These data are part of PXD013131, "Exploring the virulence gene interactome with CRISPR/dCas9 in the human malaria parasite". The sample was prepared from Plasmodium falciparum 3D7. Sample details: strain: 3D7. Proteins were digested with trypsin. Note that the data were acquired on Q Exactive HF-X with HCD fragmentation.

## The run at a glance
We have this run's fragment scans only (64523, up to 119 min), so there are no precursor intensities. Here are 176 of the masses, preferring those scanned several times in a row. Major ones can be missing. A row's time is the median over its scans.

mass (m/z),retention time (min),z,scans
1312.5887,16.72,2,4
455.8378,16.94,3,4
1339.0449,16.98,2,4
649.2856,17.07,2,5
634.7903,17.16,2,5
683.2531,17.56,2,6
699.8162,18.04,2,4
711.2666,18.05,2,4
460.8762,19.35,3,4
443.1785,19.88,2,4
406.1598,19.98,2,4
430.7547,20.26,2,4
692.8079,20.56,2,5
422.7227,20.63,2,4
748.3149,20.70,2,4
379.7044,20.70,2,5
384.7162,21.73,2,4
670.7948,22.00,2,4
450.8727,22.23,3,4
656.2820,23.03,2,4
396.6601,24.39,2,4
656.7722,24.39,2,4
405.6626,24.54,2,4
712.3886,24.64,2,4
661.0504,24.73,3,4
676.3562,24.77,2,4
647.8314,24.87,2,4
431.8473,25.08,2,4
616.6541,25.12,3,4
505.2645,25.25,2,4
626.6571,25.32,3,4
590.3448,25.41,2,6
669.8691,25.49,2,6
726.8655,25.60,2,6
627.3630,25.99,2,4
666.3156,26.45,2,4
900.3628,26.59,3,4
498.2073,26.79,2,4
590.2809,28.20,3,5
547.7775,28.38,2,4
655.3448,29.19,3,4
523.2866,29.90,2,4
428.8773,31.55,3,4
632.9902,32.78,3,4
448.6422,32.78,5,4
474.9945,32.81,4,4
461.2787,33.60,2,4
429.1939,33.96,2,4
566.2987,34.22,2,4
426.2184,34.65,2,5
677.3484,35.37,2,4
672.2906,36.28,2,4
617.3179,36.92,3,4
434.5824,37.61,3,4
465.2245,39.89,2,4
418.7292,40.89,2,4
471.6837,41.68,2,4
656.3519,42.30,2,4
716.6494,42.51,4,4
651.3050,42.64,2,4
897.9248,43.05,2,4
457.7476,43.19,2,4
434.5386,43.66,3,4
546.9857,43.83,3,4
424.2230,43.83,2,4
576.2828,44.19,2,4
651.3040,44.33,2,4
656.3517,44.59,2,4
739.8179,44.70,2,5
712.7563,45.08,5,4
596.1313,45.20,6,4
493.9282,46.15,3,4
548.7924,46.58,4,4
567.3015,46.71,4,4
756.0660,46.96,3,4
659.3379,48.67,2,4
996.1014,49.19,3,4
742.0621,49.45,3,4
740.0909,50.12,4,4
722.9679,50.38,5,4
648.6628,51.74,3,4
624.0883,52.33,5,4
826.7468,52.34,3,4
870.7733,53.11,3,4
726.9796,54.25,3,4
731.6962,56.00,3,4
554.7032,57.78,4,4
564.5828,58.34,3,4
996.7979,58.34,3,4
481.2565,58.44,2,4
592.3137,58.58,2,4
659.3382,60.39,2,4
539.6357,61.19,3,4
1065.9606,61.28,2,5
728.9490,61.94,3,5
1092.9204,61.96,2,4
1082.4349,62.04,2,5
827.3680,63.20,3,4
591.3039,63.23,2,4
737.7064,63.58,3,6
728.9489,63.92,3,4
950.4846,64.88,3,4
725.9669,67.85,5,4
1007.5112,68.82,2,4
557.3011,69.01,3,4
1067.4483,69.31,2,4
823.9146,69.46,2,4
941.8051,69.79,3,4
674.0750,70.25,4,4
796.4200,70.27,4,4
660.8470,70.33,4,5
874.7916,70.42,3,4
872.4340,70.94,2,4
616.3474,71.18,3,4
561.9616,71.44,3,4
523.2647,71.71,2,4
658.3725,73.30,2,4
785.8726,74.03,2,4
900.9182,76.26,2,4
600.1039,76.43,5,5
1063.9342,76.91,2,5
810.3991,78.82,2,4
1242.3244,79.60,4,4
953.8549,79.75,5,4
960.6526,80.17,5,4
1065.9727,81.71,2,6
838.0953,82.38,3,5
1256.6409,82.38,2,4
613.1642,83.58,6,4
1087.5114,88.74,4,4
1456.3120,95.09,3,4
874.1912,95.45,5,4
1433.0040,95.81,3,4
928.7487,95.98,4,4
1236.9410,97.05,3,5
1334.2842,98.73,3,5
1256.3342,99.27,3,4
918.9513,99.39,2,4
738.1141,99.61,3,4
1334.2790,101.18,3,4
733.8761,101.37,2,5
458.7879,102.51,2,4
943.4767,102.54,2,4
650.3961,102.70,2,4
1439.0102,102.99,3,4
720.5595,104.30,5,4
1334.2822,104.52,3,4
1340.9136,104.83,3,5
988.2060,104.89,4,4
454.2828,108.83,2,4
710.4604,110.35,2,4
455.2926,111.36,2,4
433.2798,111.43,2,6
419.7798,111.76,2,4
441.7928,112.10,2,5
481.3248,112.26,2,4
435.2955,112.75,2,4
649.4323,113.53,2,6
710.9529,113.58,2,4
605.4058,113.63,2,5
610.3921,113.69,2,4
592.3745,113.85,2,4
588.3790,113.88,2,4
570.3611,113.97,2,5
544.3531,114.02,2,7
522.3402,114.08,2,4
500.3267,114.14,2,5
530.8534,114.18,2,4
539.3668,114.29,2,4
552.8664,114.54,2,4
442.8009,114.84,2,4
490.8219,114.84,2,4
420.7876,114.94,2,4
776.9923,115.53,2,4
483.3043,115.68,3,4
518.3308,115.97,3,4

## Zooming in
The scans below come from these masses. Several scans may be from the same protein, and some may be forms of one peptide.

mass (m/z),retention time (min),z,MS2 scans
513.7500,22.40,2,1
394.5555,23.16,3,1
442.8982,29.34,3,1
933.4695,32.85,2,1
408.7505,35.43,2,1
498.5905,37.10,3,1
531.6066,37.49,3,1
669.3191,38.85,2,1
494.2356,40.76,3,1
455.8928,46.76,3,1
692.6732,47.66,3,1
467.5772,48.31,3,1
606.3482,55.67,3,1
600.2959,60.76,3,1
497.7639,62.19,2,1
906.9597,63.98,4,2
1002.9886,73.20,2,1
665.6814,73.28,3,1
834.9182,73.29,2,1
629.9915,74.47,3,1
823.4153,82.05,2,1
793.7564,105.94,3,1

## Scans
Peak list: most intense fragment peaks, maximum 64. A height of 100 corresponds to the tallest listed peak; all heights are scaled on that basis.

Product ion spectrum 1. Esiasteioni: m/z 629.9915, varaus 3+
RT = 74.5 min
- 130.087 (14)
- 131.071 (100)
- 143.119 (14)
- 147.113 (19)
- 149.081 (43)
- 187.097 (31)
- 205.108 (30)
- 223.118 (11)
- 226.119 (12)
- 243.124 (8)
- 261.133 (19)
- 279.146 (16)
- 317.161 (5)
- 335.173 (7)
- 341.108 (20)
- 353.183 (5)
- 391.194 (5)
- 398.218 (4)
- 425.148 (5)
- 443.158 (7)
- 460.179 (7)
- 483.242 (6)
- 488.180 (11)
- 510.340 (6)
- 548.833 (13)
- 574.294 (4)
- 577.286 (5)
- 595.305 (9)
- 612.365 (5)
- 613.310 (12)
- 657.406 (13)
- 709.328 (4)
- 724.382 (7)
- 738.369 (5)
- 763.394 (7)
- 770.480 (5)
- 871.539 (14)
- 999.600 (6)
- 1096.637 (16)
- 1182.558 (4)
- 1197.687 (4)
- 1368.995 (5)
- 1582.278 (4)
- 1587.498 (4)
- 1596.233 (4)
Marked peaks:
147.113	y1 +K
510.340	y4 +HLL
657.406	y5 +F
770.480	y6 +L
871.539	y7 +T
999.600	y8 +Q
1096.637	y9 +P
548.833	y9^2+
1197.687	y10 +T
130.087	y1-NH3
341.108	b3-H2O
488.180	b4-H2O
398.218	internal-LFH
724.382	internal-PQTLFH
Candidate peptides:
* EDNFQGTPQTLFHLLK, very strong, 99%
From: Actin-like protein, putative (PF3D7_0505200, Q8I450)

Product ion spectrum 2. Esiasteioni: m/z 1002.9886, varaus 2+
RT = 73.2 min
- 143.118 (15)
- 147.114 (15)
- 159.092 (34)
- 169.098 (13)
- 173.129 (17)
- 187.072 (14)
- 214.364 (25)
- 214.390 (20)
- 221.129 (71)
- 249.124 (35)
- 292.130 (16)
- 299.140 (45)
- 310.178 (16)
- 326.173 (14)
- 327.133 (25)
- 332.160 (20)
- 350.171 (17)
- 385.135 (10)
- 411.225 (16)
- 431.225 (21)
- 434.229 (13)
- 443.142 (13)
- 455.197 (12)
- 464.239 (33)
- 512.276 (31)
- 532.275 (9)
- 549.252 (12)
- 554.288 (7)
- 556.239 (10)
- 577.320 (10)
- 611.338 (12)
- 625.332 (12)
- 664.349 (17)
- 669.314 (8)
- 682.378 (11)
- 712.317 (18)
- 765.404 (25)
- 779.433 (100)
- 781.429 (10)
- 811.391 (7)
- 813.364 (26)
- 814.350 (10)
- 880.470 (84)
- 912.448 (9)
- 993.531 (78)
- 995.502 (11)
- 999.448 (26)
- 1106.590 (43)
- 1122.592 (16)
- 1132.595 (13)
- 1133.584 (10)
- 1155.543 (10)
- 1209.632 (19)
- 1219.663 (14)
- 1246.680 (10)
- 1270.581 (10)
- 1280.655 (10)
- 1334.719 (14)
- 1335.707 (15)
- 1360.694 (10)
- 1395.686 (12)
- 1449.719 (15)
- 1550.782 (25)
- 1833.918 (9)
Marked peaks:
147.114	y1 +K
464.239	y4 +STE
577.320	y5 +I
664.349	y6 +S
765.404	y7 +T
1106.590	y10 +LLD
1219.663	y11 +L
1334.719	y12 +D
1449.719	y13 +D
1550.782	y14 +T
327.133	b2 +YY
455.197	b3 +Q
556.239	b4 +T
912.448	y16-H2O^2+
299.140	a2
Candidate peptides:
* YYQTDDLLLDTSISTEK, very strong, 99%
From: Uncharacterized protein PF3D7_1120000 (PF11_0207, Q8IIG7)

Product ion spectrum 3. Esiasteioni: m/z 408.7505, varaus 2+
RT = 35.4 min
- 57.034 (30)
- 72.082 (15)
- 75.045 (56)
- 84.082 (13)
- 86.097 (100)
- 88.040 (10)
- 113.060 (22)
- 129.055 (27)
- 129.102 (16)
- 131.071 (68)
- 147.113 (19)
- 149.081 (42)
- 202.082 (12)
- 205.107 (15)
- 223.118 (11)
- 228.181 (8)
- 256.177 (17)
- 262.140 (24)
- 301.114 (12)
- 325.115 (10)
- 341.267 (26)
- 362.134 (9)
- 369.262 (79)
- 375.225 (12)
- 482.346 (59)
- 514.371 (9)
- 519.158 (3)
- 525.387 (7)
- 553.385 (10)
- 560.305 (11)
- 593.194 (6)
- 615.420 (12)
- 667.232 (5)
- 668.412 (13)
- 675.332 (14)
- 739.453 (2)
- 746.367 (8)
Marked peaks:
147.113	y1 +K
262.140	y2 +D
375.225	y3 +I
560.305	y5 +AN
129.102	y1-H2O
84.082	Imm-K-NH3
86.097	Imm-L/I
88.040	Imm-D
Candidate peptides:
* KKANIDK, weak, 60%
* something unlisted, weak, 40%
From: Cysteine repeat modular protein 1 (PF3D7_0911300, Q8I339), if the peptide is right

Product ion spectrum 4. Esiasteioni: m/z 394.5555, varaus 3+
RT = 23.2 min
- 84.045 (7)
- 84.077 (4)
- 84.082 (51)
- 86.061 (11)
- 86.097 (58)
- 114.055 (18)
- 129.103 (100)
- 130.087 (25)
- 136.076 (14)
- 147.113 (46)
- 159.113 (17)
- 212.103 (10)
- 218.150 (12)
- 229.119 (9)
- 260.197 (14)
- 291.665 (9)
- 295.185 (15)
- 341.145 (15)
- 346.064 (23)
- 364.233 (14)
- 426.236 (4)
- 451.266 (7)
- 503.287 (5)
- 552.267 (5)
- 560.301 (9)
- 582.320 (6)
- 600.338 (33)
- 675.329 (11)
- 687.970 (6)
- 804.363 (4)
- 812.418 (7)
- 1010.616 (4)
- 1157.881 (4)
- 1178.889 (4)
Marked peaks:
147.113	y1 +K
260.197	y2 +I
503.287	y4 +NE
600.338	y5 +P
812.418	y7 +PD
114.055	b1 +(+42.01)-A
582.320	b5
291.665	b5^2+
129.103	y1-H2O
130.087	y1-NH3
86.061	a1
341.145	internal-PNE
84.045	Imm-E-H2O
84.082	Imm-K-NH3
86.097	Imm-L/I
Candidate peptides:
* (+42.01)-AKKPDPNEIK, very strong, 99%
From: 60S ribosomal protein L12, putative (PF3D7_0517000, Q8I3T8)

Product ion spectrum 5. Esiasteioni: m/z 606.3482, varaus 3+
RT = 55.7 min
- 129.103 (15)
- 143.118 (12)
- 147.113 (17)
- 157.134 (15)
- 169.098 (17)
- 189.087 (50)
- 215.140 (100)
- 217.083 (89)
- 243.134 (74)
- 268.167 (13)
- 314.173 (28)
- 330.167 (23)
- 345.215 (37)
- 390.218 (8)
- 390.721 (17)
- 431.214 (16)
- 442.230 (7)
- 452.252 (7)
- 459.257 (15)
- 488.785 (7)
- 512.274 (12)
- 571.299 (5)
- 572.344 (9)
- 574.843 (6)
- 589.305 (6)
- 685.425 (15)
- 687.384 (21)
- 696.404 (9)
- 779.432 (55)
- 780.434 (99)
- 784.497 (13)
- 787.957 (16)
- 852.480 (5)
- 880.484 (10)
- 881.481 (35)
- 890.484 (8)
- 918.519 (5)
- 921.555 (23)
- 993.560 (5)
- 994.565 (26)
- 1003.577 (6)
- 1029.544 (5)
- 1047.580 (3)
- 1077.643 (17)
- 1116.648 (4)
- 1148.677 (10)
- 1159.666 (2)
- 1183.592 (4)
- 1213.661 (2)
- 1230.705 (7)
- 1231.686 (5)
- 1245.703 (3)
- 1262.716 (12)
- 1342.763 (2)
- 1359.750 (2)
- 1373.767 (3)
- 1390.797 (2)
Marked peaks:
147.113	y1 +K
345.215	y3 +PT
459.257	y4 +N
572.344	y5 +L
685.425	y6 +I
784.497	y7 +V
921.555	y8 +H
1077.643	y10 +GV
1148.677	y11 +A
574.843	y11^2+
1262.716	y12 +N
1390.797	y13 +Q
787.957	y15^2+ +AL
852.480	y16^2+ +E
243.134	b2 +IE
314.173	b3 +A
1245.703	b12
129.103	y1-H2O
442.230	y4-NH3
1373.767	y13-NH3
687.384	y13-NH3^2+
779.432	y15-NH3^2+
215.140	a2
Candidate peptides:
* IEALQNAGVHVILNPTK, very strong, 99%
From: Succinate--CoA ligase [ADP-forming] subunit alpha, mitochondrial (PF3D7_1108500, Q8IIR8)

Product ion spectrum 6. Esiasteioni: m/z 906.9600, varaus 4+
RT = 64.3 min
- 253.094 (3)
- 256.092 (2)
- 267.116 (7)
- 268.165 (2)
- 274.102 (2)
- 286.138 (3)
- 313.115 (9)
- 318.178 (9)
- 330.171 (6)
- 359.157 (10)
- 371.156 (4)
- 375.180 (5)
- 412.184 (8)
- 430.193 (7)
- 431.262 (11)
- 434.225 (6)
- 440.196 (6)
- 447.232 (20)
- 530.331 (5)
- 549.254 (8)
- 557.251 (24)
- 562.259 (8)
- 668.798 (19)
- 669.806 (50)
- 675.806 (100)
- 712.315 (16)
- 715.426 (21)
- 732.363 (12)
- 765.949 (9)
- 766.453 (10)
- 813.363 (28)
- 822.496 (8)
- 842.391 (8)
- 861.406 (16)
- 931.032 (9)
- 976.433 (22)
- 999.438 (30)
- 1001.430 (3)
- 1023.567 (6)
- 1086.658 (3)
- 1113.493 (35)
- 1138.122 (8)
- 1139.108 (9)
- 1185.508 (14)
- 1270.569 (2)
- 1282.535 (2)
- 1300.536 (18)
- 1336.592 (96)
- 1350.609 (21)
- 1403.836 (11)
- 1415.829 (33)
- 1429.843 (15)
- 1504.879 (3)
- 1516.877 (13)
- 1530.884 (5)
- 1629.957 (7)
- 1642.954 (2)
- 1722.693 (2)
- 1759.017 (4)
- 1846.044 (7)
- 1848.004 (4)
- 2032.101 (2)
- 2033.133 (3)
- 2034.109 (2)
Marked peaks: no ion series assigned
Candidate peptides: unknown

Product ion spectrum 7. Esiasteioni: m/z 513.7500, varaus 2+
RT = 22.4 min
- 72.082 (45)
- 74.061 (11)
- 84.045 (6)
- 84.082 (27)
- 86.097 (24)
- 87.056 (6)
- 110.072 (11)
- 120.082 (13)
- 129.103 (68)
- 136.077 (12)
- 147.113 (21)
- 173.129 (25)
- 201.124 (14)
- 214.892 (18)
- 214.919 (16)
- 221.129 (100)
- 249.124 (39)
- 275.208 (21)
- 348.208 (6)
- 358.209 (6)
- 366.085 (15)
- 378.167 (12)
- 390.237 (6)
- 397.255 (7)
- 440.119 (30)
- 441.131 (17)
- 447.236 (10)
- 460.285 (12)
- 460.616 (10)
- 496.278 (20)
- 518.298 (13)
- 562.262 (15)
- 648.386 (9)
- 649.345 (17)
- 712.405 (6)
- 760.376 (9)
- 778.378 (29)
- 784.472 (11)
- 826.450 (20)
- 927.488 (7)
Marked peaks:
147.113	y1 +K
275.208	y2 +K
390.237	y3 +D
518.298	y5 +GA
649.345	y6 +M
778.378	y7 +E
249.124	b2 +TF
378.167	b3 +E
129.103	y1-H2O
760.376	y7-H2O
74.061	a1
221.129	a2
84.045	Imm-E-H2O
84.082	Imm-K-NH3
120.082	Imm-F
Candidate peptides:
* TFEMGADKK, very strong, 99%
From: Large ribosomal subunit protein eL42 (RPL44, O97231)

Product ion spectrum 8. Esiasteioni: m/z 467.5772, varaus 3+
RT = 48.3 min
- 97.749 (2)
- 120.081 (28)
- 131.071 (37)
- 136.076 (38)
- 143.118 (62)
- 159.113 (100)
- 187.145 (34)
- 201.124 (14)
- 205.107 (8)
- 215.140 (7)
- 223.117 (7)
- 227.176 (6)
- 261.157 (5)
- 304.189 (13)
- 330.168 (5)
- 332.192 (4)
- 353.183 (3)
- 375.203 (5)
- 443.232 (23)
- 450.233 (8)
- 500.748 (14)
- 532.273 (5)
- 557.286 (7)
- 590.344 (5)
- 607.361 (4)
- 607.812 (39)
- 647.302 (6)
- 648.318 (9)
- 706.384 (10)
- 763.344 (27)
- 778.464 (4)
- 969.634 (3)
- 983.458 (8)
Marked peaks:
607.361	y4
304.189	y4^2+
443.232	y6^2+ +YD
500.748	y7^2+ +D
557.286	y8^2+ +I
607.812	y9^2+ +T
590.344	y4-NH3
353.183	y5-NH3^2+
983.458	y7-NH3
159.113	a2
187.145	internal-TI-CO
201.124	internal-VT
215.140	internal-TI
330.168	internal-TID
136.076	Imm-Y
Candidate peptides:
* SVTIDYDLYRR, very strong, 99%
From: Uncharacterized protein (PF3D7_1445700, Q8IL16)

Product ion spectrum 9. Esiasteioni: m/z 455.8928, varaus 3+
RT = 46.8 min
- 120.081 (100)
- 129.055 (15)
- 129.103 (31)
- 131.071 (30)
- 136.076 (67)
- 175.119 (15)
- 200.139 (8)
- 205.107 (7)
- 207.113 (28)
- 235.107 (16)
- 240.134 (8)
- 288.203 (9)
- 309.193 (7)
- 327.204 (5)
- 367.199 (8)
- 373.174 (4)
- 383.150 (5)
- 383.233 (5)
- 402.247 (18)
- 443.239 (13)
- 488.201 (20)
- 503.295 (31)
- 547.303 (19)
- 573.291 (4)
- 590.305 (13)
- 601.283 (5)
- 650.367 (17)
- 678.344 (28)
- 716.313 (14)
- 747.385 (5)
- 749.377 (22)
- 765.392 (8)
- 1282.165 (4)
Marked peaks:
175.119	y1 +R
288.203	y2 +L
402.247	y3 +N
503.295	y4 +T
650.367	y5 +F
765.392	y6 +D
373.174	b3 +KED
488.201	b4 +D
601.283	b5 +I
716.313	b6 +D
747.385	y6-H2O
240.134	b2-H2O
573.291	a5
120.081	Imm-F
Candidate peptides:
* KEDDIDFTNLR, very strong, 99%
From: Uncharacterized protein PF3D7_1120000 (PF11_0207, Q8IIG7)

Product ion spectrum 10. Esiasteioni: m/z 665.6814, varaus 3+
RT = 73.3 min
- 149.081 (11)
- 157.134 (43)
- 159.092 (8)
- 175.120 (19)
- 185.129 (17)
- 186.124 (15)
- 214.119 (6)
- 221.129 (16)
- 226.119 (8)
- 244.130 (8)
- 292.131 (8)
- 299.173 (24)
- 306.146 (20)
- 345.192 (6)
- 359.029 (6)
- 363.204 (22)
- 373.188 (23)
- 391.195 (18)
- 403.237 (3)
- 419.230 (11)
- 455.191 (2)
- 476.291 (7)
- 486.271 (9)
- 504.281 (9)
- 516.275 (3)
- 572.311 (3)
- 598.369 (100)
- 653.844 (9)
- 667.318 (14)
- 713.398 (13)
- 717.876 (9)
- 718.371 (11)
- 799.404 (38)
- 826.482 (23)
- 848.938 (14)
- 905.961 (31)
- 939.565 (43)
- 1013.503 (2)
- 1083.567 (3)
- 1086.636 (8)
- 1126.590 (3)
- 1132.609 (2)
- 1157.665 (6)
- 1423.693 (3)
Marked peaks:
175.120	y1 +R
572.311	y10^2+
653.844	y11^2+ +Y
717.876	y12^2+ +Q
799.404	y13^2+ +Y
848.938	y14^2+ +V
905.961	y15^2+ +N
185.129	b2 +AI
299.173	b3 +N
1013.503	y9-NH3
1126.590	y10-NH3
157.134	a2
455.191	internal-YQY
Candidate peptides:
* AINVYQYILEEGGRVDR, strong, 90%
From: Uncharacterized protein (PF3D7_1445700, Q8IL16)

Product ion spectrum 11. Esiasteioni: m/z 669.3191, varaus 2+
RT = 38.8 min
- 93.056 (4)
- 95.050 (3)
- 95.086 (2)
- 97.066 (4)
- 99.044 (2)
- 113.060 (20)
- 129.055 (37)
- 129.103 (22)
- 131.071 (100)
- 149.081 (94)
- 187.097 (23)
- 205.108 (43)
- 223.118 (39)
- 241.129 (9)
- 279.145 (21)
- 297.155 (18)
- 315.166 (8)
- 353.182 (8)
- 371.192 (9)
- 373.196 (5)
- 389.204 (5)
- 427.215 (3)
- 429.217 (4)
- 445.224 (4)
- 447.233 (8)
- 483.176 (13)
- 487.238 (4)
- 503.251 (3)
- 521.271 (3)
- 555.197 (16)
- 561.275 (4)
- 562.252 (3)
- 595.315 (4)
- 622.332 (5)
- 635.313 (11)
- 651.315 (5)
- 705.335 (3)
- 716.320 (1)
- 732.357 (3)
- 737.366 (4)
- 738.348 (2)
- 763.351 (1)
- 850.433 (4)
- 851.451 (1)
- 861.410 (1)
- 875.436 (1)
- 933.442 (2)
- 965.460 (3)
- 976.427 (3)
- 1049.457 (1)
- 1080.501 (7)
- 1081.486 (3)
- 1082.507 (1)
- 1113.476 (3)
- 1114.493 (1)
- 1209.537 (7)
Marked peaks:
622.332	y5
737.366	y6 +D
850.433	y7 +L
965.460	y8 +D
1080.501	y9 +D
1209.537	y10 +E
716.320	b6
Candidate peptides:
* KEDDLDFSNVR, strong, 90%
From: Uncharacterized protein PF3D7_1120000 (PF11_0207, Q8IIG7)

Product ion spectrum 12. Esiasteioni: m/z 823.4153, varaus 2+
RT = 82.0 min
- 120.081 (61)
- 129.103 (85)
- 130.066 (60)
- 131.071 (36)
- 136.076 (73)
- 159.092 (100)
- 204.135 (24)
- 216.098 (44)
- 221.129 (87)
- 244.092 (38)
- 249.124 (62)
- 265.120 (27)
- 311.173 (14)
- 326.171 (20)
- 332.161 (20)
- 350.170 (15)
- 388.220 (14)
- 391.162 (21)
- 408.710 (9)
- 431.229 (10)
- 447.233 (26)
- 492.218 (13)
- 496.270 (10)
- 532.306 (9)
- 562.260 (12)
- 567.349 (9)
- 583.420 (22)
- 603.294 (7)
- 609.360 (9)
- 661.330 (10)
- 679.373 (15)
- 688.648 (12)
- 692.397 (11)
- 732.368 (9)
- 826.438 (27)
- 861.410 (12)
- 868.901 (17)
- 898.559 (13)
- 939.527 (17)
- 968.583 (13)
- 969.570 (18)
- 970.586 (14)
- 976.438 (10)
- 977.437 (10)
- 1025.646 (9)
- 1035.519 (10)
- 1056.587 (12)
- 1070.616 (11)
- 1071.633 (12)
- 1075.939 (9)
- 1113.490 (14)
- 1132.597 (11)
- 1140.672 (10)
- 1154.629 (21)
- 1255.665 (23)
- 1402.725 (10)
Marked peaks:
204.135	y2 +GK
532.306	y5 +NTL
679.373	y6 +F
826.438	y7 +F
939.527	y8 +L
1154.629	y10 +NT
1255.665	y11 +T
1402.725	y12 +F
244.092	b2 +NE
391.162	b3 +F
492.218	b4 +T
129.103	y1-H2O
216.098	a2
120.081	Imm-F
Candidate peptides:
* NEFTNTLFFNTLGK, very strong, 99%
From: Phosphoinositide-binding protein, putative (PF3D7_0720700, Q8IBP4)

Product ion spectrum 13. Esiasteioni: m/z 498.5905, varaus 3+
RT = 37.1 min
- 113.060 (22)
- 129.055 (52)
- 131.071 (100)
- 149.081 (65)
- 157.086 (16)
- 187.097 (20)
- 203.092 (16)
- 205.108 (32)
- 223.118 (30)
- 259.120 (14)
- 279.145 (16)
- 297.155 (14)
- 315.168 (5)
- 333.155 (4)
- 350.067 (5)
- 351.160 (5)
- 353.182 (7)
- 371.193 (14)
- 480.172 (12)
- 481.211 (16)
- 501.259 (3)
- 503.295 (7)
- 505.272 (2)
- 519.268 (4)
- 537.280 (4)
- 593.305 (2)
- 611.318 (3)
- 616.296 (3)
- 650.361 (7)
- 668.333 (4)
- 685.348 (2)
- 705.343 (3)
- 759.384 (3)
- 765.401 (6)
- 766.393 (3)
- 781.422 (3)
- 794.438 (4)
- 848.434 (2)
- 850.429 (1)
Against scan 9, the neutral mass is about 128.09 Da heavier. Shared peaks include scan 9's y4, y5 and y6. Shifted by that mass: that scan's b3 to 501.259 (b4 here), b4 to 616.296 (b5 here).
Marked peaks:
503.295	y4
650.361	y5 +F
765.401	y6 +D
501.259	b4
616.296	b5 +D
Candidate peptides:
* KKEDDIDFTNLR, strong, 90%
From: Uncharacterized protein PF3D7_1120000 (PF11_0207, Q8IIG7)

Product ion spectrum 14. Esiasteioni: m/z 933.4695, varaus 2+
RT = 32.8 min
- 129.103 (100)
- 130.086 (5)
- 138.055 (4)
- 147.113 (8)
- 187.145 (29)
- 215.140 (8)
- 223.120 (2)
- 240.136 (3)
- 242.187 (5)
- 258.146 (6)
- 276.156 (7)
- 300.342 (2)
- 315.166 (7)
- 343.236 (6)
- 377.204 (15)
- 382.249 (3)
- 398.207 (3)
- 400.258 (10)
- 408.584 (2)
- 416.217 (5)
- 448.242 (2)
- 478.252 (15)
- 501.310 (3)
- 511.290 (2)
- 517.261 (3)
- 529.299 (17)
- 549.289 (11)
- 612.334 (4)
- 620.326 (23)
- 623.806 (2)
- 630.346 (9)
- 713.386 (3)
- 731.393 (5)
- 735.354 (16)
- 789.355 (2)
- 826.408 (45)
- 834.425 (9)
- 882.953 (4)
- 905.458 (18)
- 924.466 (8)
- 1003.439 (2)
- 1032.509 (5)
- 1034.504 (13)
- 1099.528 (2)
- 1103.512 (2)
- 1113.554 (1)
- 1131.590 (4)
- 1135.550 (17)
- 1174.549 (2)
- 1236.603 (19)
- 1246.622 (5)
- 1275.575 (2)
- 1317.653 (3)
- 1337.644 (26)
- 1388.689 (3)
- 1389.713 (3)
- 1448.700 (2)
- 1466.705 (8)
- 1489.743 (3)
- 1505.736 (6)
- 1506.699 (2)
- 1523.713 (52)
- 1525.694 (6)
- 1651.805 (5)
Marked peaks:
147.113	y1 +K
276.156	y2 +E
377.204	y3 +T
478.252	y4 +T
549.289	y5 +A
620.326	y6 +A
735.354	y7 +D
834.425	y8 +V
905.458	y9 +A
1034.504	y10 +E
1135.550	y11 +T
1236.603	y12 +T
1337.644	y13 +T
1523.713	y15 +GE
1651.805	y16 +K
826.408	y16^2+
882.953	y17^2+ +L
215.140	b2 +TL
343.236	b3 +K
400.258	b4 +G
529.299	b5 +E
630.346	b6 +T
731.393	b7 +T
1131.590	b11
1246.622	b12 +D
623.806	b12^2+
1317.653	b13 +A
1388.689	b14 +A
1489.743	b15 +T
129.103	y1-H2O
130.086	y1-NH3
258.146	y2-H2O
1506.699	y15-NH3
382.249	b4-H2O
511.290	b5-H2O
612.334	b6-H2O
713.386	b7-H2O
187.145	a2
924.466	precursor-H2O^2+
242.187	internal-LK
315.166	internal-KGE
416.217	internal-KGET
Candidate peptides:
* TLKGETTTEAVDAATTEK, moderate, 75%
* something unlisted, very weak, 25%

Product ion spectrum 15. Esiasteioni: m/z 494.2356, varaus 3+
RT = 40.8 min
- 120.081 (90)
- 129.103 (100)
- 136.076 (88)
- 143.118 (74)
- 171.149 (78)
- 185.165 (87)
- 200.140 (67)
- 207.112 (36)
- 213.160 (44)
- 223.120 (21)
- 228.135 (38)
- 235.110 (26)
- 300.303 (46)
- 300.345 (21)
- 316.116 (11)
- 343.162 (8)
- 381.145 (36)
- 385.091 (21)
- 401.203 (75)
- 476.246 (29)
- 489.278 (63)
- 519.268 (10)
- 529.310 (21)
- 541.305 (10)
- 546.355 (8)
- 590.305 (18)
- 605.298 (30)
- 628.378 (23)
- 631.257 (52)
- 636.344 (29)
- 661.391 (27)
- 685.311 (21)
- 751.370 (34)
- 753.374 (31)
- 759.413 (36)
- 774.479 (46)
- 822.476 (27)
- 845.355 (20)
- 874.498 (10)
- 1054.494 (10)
Marked peaks:
489.278	y4
636.344	y5 +F
751.370	y6 +D
631.257	b5
845.355	b7 +VD
120.081	Imm-F
Candidate peptides:
* KEEEDVDFSNLR, strong, 90%
From: Uncharacterized protein PF3D7_1120000 (PF11_0207, Q8IIG7)

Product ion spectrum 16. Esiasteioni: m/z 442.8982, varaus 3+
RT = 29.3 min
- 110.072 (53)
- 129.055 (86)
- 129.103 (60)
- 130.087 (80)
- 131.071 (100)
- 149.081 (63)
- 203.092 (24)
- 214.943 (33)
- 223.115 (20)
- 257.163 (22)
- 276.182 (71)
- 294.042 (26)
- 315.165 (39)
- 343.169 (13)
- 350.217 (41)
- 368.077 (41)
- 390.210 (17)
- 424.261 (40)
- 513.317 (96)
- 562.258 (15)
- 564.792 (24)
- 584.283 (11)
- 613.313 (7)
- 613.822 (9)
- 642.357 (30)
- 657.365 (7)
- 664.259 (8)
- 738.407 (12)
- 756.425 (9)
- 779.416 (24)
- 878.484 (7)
Marked peaks:
343.169	y5^2+
513.317	b4
257.163	b4^2+
642.357	b5 +E
129.103	y1-H2O
130.087	y1-NH3
Candidate peptides:
* KRIDEFNNYK, weak, 50%
* something unlisted, weak, 50%
From: Phosphoinositide-binding protein, putative (PF3D7_0720700, Q8IBP4), if the peptide is right

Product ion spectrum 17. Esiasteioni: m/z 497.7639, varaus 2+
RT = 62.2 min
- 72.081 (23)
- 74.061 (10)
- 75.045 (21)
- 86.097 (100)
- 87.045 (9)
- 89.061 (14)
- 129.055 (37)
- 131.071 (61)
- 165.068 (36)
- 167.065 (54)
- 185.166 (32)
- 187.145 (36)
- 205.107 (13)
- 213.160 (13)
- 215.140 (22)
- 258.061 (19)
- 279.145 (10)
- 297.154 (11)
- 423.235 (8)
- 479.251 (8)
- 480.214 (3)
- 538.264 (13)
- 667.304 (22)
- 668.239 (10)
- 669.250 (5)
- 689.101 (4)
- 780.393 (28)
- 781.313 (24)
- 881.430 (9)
Marked peaks:
423.235	y3 +FTR
538.264	y4 +D
667.304	y5 +E
780.393	y6 +L
881.430	y7 +T
215.140	b2 +LT
187.145	a2
74.061	Imm-T
86.097	Imm-L/I
Candidate peptides:
* LTLEDFTR, very strong, 99%
From: Pescadillo homolog (PES, Q8IIS5)

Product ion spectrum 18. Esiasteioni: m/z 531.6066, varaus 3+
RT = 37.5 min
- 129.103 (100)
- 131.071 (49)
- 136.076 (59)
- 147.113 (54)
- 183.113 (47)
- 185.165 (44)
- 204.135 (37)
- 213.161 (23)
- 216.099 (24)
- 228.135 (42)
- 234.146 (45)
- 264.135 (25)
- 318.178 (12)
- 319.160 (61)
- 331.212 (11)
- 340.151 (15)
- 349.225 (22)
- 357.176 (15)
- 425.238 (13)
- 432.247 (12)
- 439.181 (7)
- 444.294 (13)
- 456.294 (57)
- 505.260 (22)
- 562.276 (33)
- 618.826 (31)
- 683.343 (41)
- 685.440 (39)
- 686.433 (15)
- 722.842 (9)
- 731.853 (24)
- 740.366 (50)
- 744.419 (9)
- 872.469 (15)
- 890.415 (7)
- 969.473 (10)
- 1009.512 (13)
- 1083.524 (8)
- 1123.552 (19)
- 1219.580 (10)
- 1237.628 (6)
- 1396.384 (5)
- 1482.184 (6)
Marked peaks:
147.113	y1 +K
234.146	y2 +S
1009.512	y8
505.260	y8^2+
1123.552	y9 +N
562.276	y9^2+
618.826	y10^2+ +L
683.343	y11^2+ +E
740.366	y12^2+ +N
228.135	b2 +LN
357.176	b3 +E
129.103	y1-H2O
731.853	y12-NH3^2+
340.151	b3-NH3
136.076	Imm-Y
Candidate peptides:
* LNELNNLRDNYSK, very strong, 99%
From: Nuclear segregation protein (PF3D7_0617200, C6KT13)

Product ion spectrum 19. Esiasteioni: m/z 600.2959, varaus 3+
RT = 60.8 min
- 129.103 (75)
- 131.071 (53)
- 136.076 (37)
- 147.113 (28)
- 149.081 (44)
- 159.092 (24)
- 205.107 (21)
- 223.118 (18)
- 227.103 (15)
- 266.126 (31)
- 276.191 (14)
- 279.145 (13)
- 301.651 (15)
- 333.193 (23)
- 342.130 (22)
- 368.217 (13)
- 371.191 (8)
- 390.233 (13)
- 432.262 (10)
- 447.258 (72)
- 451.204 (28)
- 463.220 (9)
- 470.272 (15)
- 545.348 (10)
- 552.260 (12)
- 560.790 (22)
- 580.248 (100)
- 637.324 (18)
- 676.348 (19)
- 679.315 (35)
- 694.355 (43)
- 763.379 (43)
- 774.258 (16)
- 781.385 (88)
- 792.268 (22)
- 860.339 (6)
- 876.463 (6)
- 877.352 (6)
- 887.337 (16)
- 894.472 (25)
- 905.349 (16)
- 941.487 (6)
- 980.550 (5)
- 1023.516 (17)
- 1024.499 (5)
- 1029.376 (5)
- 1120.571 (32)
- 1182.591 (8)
Marked peaks:
147.113	y1 +K
333.193	y2 +W
432.262	y3 +V
545.348	y4 +L
894.472	y7 +DSF
1023.516	y8 +E
1120.571	y9 +P
560.790	y9^2+
266.126	b2 +HQ
451.204	b4 +GQ
580.248	b5 +E
679.315	b6 +V
129.103	y1-H2O
876.463	y7-H2O
342.130	internal-PED
447.258	internal-SFLV
463.220	internal-DSFL
159.092	Imm-W
Candidate peptides:
* HQGQEVPEDSFLVWK, very strong, 99%

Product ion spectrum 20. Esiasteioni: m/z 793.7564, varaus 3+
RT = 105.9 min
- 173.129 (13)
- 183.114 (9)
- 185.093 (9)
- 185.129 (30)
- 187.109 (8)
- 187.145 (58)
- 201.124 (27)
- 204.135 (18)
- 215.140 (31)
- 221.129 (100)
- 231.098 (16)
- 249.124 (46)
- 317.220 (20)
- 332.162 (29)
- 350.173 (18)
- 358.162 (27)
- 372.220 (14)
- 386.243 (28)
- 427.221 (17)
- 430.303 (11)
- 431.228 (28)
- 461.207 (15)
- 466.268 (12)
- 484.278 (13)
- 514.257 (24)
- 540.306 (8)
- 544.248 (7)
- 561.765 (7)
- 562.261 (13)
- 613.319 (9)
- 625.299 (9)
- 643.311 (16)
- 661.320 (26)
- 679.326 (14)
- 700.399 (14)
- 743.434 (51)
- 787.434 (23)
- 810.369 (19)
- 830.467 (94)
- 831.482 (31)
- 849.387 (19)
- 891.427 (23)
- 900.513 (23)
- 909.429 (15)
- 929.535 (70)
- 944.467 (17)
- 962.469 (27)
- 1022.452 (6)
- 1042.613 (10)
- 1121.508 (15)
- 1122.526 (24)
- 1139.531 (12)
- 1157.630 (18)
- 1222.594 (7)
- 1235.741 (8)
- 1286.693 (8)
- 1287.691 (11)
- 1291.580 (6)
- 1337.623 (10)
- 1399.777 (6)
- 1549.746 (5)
Marked peaks:
204.135	y2 +GK
317.220	y3 +I
430.303	y4 +I
743.434	y7 +PSE
372.220	y7^2+
830.467	y8 +S
929.535	y9 +V
1042.613	y10 +I
1157.630	y11 +D
1286.693	y12 +E
1399.777	y13 +L
700.399	y13^2+
215.140	b2 +TL
187.109	y2-NH3
484.278	b5-H2O
849.387	b8-H2O
187.145	a2
332.162	internal-SVY-H2O
350.173	internal-SVY
358.162	internal-LED
427.221	internal-PSEI
540.306	internal-PSEII
1287.691	y12 iso1
Candidate peptides:
* TLTSVYDSILEDIVSPSEIIGK, very strong, 99%
From: 40S ribosomal protein S7 (PF3D7_1302800, Q8IET7)

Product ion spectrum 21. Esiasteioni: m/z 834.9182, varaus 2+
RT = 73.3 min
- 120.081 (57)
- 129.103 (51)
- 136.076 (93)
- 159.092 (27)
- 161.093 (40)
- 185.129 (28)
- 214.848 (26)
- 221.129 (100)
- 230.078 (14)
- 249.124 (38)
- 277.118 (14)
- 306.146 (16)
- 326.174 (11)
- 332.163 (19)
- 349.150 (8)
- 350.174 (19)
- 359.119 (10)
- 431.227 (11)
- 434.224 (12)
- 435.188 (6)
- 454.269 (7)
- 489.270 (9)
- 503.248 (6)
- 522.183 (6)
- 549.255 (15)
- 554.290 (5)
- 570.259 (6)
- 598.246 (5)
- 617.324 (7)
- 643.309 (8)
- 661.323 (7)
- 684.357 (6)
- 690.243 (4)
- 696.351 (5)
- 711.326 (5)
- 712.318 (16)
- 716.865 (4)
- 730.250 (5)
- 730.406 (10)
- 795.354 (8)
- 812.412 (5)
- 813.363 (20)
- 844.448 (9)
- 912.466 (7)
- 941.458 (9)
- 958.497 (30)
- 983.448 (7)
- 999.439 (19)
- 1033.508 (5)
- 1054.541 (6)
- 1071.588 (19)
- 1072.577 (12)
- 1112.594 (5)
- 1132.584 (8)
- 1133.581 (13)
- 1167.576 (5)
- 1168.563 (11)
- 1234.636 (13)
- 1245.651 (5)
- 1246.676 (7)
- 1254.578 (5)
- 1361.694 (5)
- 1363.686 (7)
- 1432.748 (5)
Marked peaks:
489.270	y4
617.324	y5 +Q
730.406	y6 +L
844.448	y7 +N
958.497	y8 +N
1071.588	y9 +L
1234.636	y10 +Y
1363.686	y11 +E
306.146	b3 +TGF
435.188	b4 +E
598.246	b5 +Y
711.326	b6 +L
129.103	y1-H2O
941.458	y8-NH3
1054.541	y9-NH3
570.259	a5
120.081	Imm-F
136.076	Imm-Y
Candidate peptides:
* TGFEYLNNLQNDLK, very strong, 99%
From: Aminodeoxychorismate lyase (PF3D7_1458400, Q8IKP7)

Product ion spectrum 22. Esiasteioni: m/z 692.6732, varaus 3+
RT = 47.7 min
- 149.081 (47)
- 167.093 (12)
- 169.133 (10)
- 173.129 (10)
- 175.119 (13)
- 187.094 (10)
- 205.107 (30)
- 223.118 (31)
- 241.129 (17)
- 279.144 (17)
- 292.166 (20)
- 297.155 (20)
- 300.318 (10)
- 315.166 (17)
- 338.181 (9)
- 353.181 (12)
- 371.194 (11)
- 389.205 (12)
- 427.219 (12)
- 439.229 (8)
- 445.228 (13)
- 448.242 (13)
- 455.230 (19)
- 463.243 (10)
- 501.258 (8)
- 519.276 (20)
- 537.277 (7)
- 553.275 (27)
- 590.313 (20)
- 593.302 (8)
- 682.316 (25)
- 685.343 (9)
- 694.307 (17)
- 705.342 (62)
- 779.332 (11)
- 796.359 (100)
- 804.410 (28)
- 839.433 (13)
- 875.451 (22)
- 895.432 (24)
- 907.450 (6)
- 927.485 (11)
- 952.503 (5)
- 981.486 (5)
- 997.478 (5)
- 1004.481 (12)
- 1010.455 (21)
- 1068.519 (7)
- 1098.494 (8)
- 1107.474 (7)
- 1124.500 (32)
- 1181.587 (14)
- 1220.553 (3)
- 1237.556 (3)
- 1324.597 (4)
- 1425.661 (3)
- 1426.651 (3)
Marked peaks:
175.119	y1 +R
338.181	y2 +Y
439.229	y3 +T
553.275	y4 +N
682.316	y5 +E
796.359	y6 +N
895.432	y7 +V
1010.455	y8 +D
1124.500	y9 +N
1425.661	y12 +TSI
292.166	b2 +YK
455.230	b3 +Y
839.433	b7
952.503	b8 +I
1181.587	b10 +ND
779.332	y6-NH3
1107.474	y9-NH3
1220.553	y10-NH3
297.155	internal-SIN-H2O
315.166	internal-SIN
Candidate peptides:
* YKYPVTSINDVNENTYR, very strong, 99%
From: Uncharacterized protein (PF3D7_1445700, Q8IL16)

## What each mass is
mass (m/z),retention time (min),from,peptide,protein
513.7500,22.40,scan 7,TFEMGADKK,RPL44
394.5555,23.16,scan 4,(+42.01)-AKKPDPNEIK,"60S ribosomal protein L12, putative (Q8I3T8)"
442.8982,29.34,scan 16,KRIDEFNNYK (uncertain),"Phosphoinositide-binding protein, putative (Q8IBP4), if the peptide is right"
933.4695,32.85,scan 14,TLKGETTTEAVDAATTEK (uncertain),-
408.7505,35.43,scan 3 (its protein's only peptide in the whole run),KKANIDK (uncertain),"Cysteine repeat modular protein 1 (Q8I339), if the peptide is right (rests on one peptide)"
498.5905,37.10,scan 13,KKEDDIDFTNLR,PF11_0207
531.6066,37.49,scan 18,LNELNNLRDNYSK,Nuclear segregation protein (C6KT13)
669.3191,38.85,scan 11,KEDDLDFSNVR,PF11_0207
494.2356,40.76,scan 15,KEEEDVDFSNLR,PF11_0207
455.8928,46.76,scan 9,KEDDIDFTNLR,PF11_0207
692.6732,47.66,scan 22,YKYPVTSINDVNENTYR,Uncharacterized protein (Q8IL16)
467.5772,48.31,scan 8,SVTIDYDLYRR,Uncharacterized protein (Q8IL16)
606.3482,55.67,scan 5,IEALQNAGVHVILNPTK,"Succinate--CoA ligase [ADP-forming] subunit alpha, mitochondrial (Q8IIR8)"
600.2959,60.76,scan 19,HQGQEVPEDSFLVWK,-
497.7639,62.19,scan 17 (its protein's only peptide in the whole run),LTLEDFTR,PES (rests on one peptide)
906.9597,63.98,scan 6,unlabelled,-
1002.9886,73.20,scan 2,YYQTDDLLLDTSISTEK,PF11_0207
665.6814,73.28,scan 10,AINVYQYILEEGGRVDR,Uncharacterized protein (Q8IL16)
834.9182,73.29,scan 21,TGFEYLNNLQNDLK,Aminodeoxychorismate lyase (Q8IKP7)
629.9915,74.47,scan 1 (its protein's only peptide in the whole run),EDNFQGTPQTLFHLLK,"Actin-like protein, putative (Q8I450) (rests on one peptide)"
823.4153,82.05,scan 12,NEFTNTLFFNTLGK,"Phosphoinositide-binding protein, putative (Q8IBP4)"
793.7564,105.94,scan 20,TLTSVYDSILEDIVSPSEIIGK,40S ribosomal protein S7 (Q8IET7)

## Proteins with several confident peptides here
- Scans 2, 9, 11, 13 and 15: 5 peptides of Uncharacterized protein PF3D7_1120000 (PF11_0207, Q8IIG7). These scans cover residues 18-34, 126-137, 155-166 and 184-194 of its 1070 residues.
- Scans 8, 10 and 22: 3 peptides of Uncharacterized protein (PF3D7_1445700, Q8IL16). These scans cover residues 87-103, 213-223 and 280-296 of its 351 residues.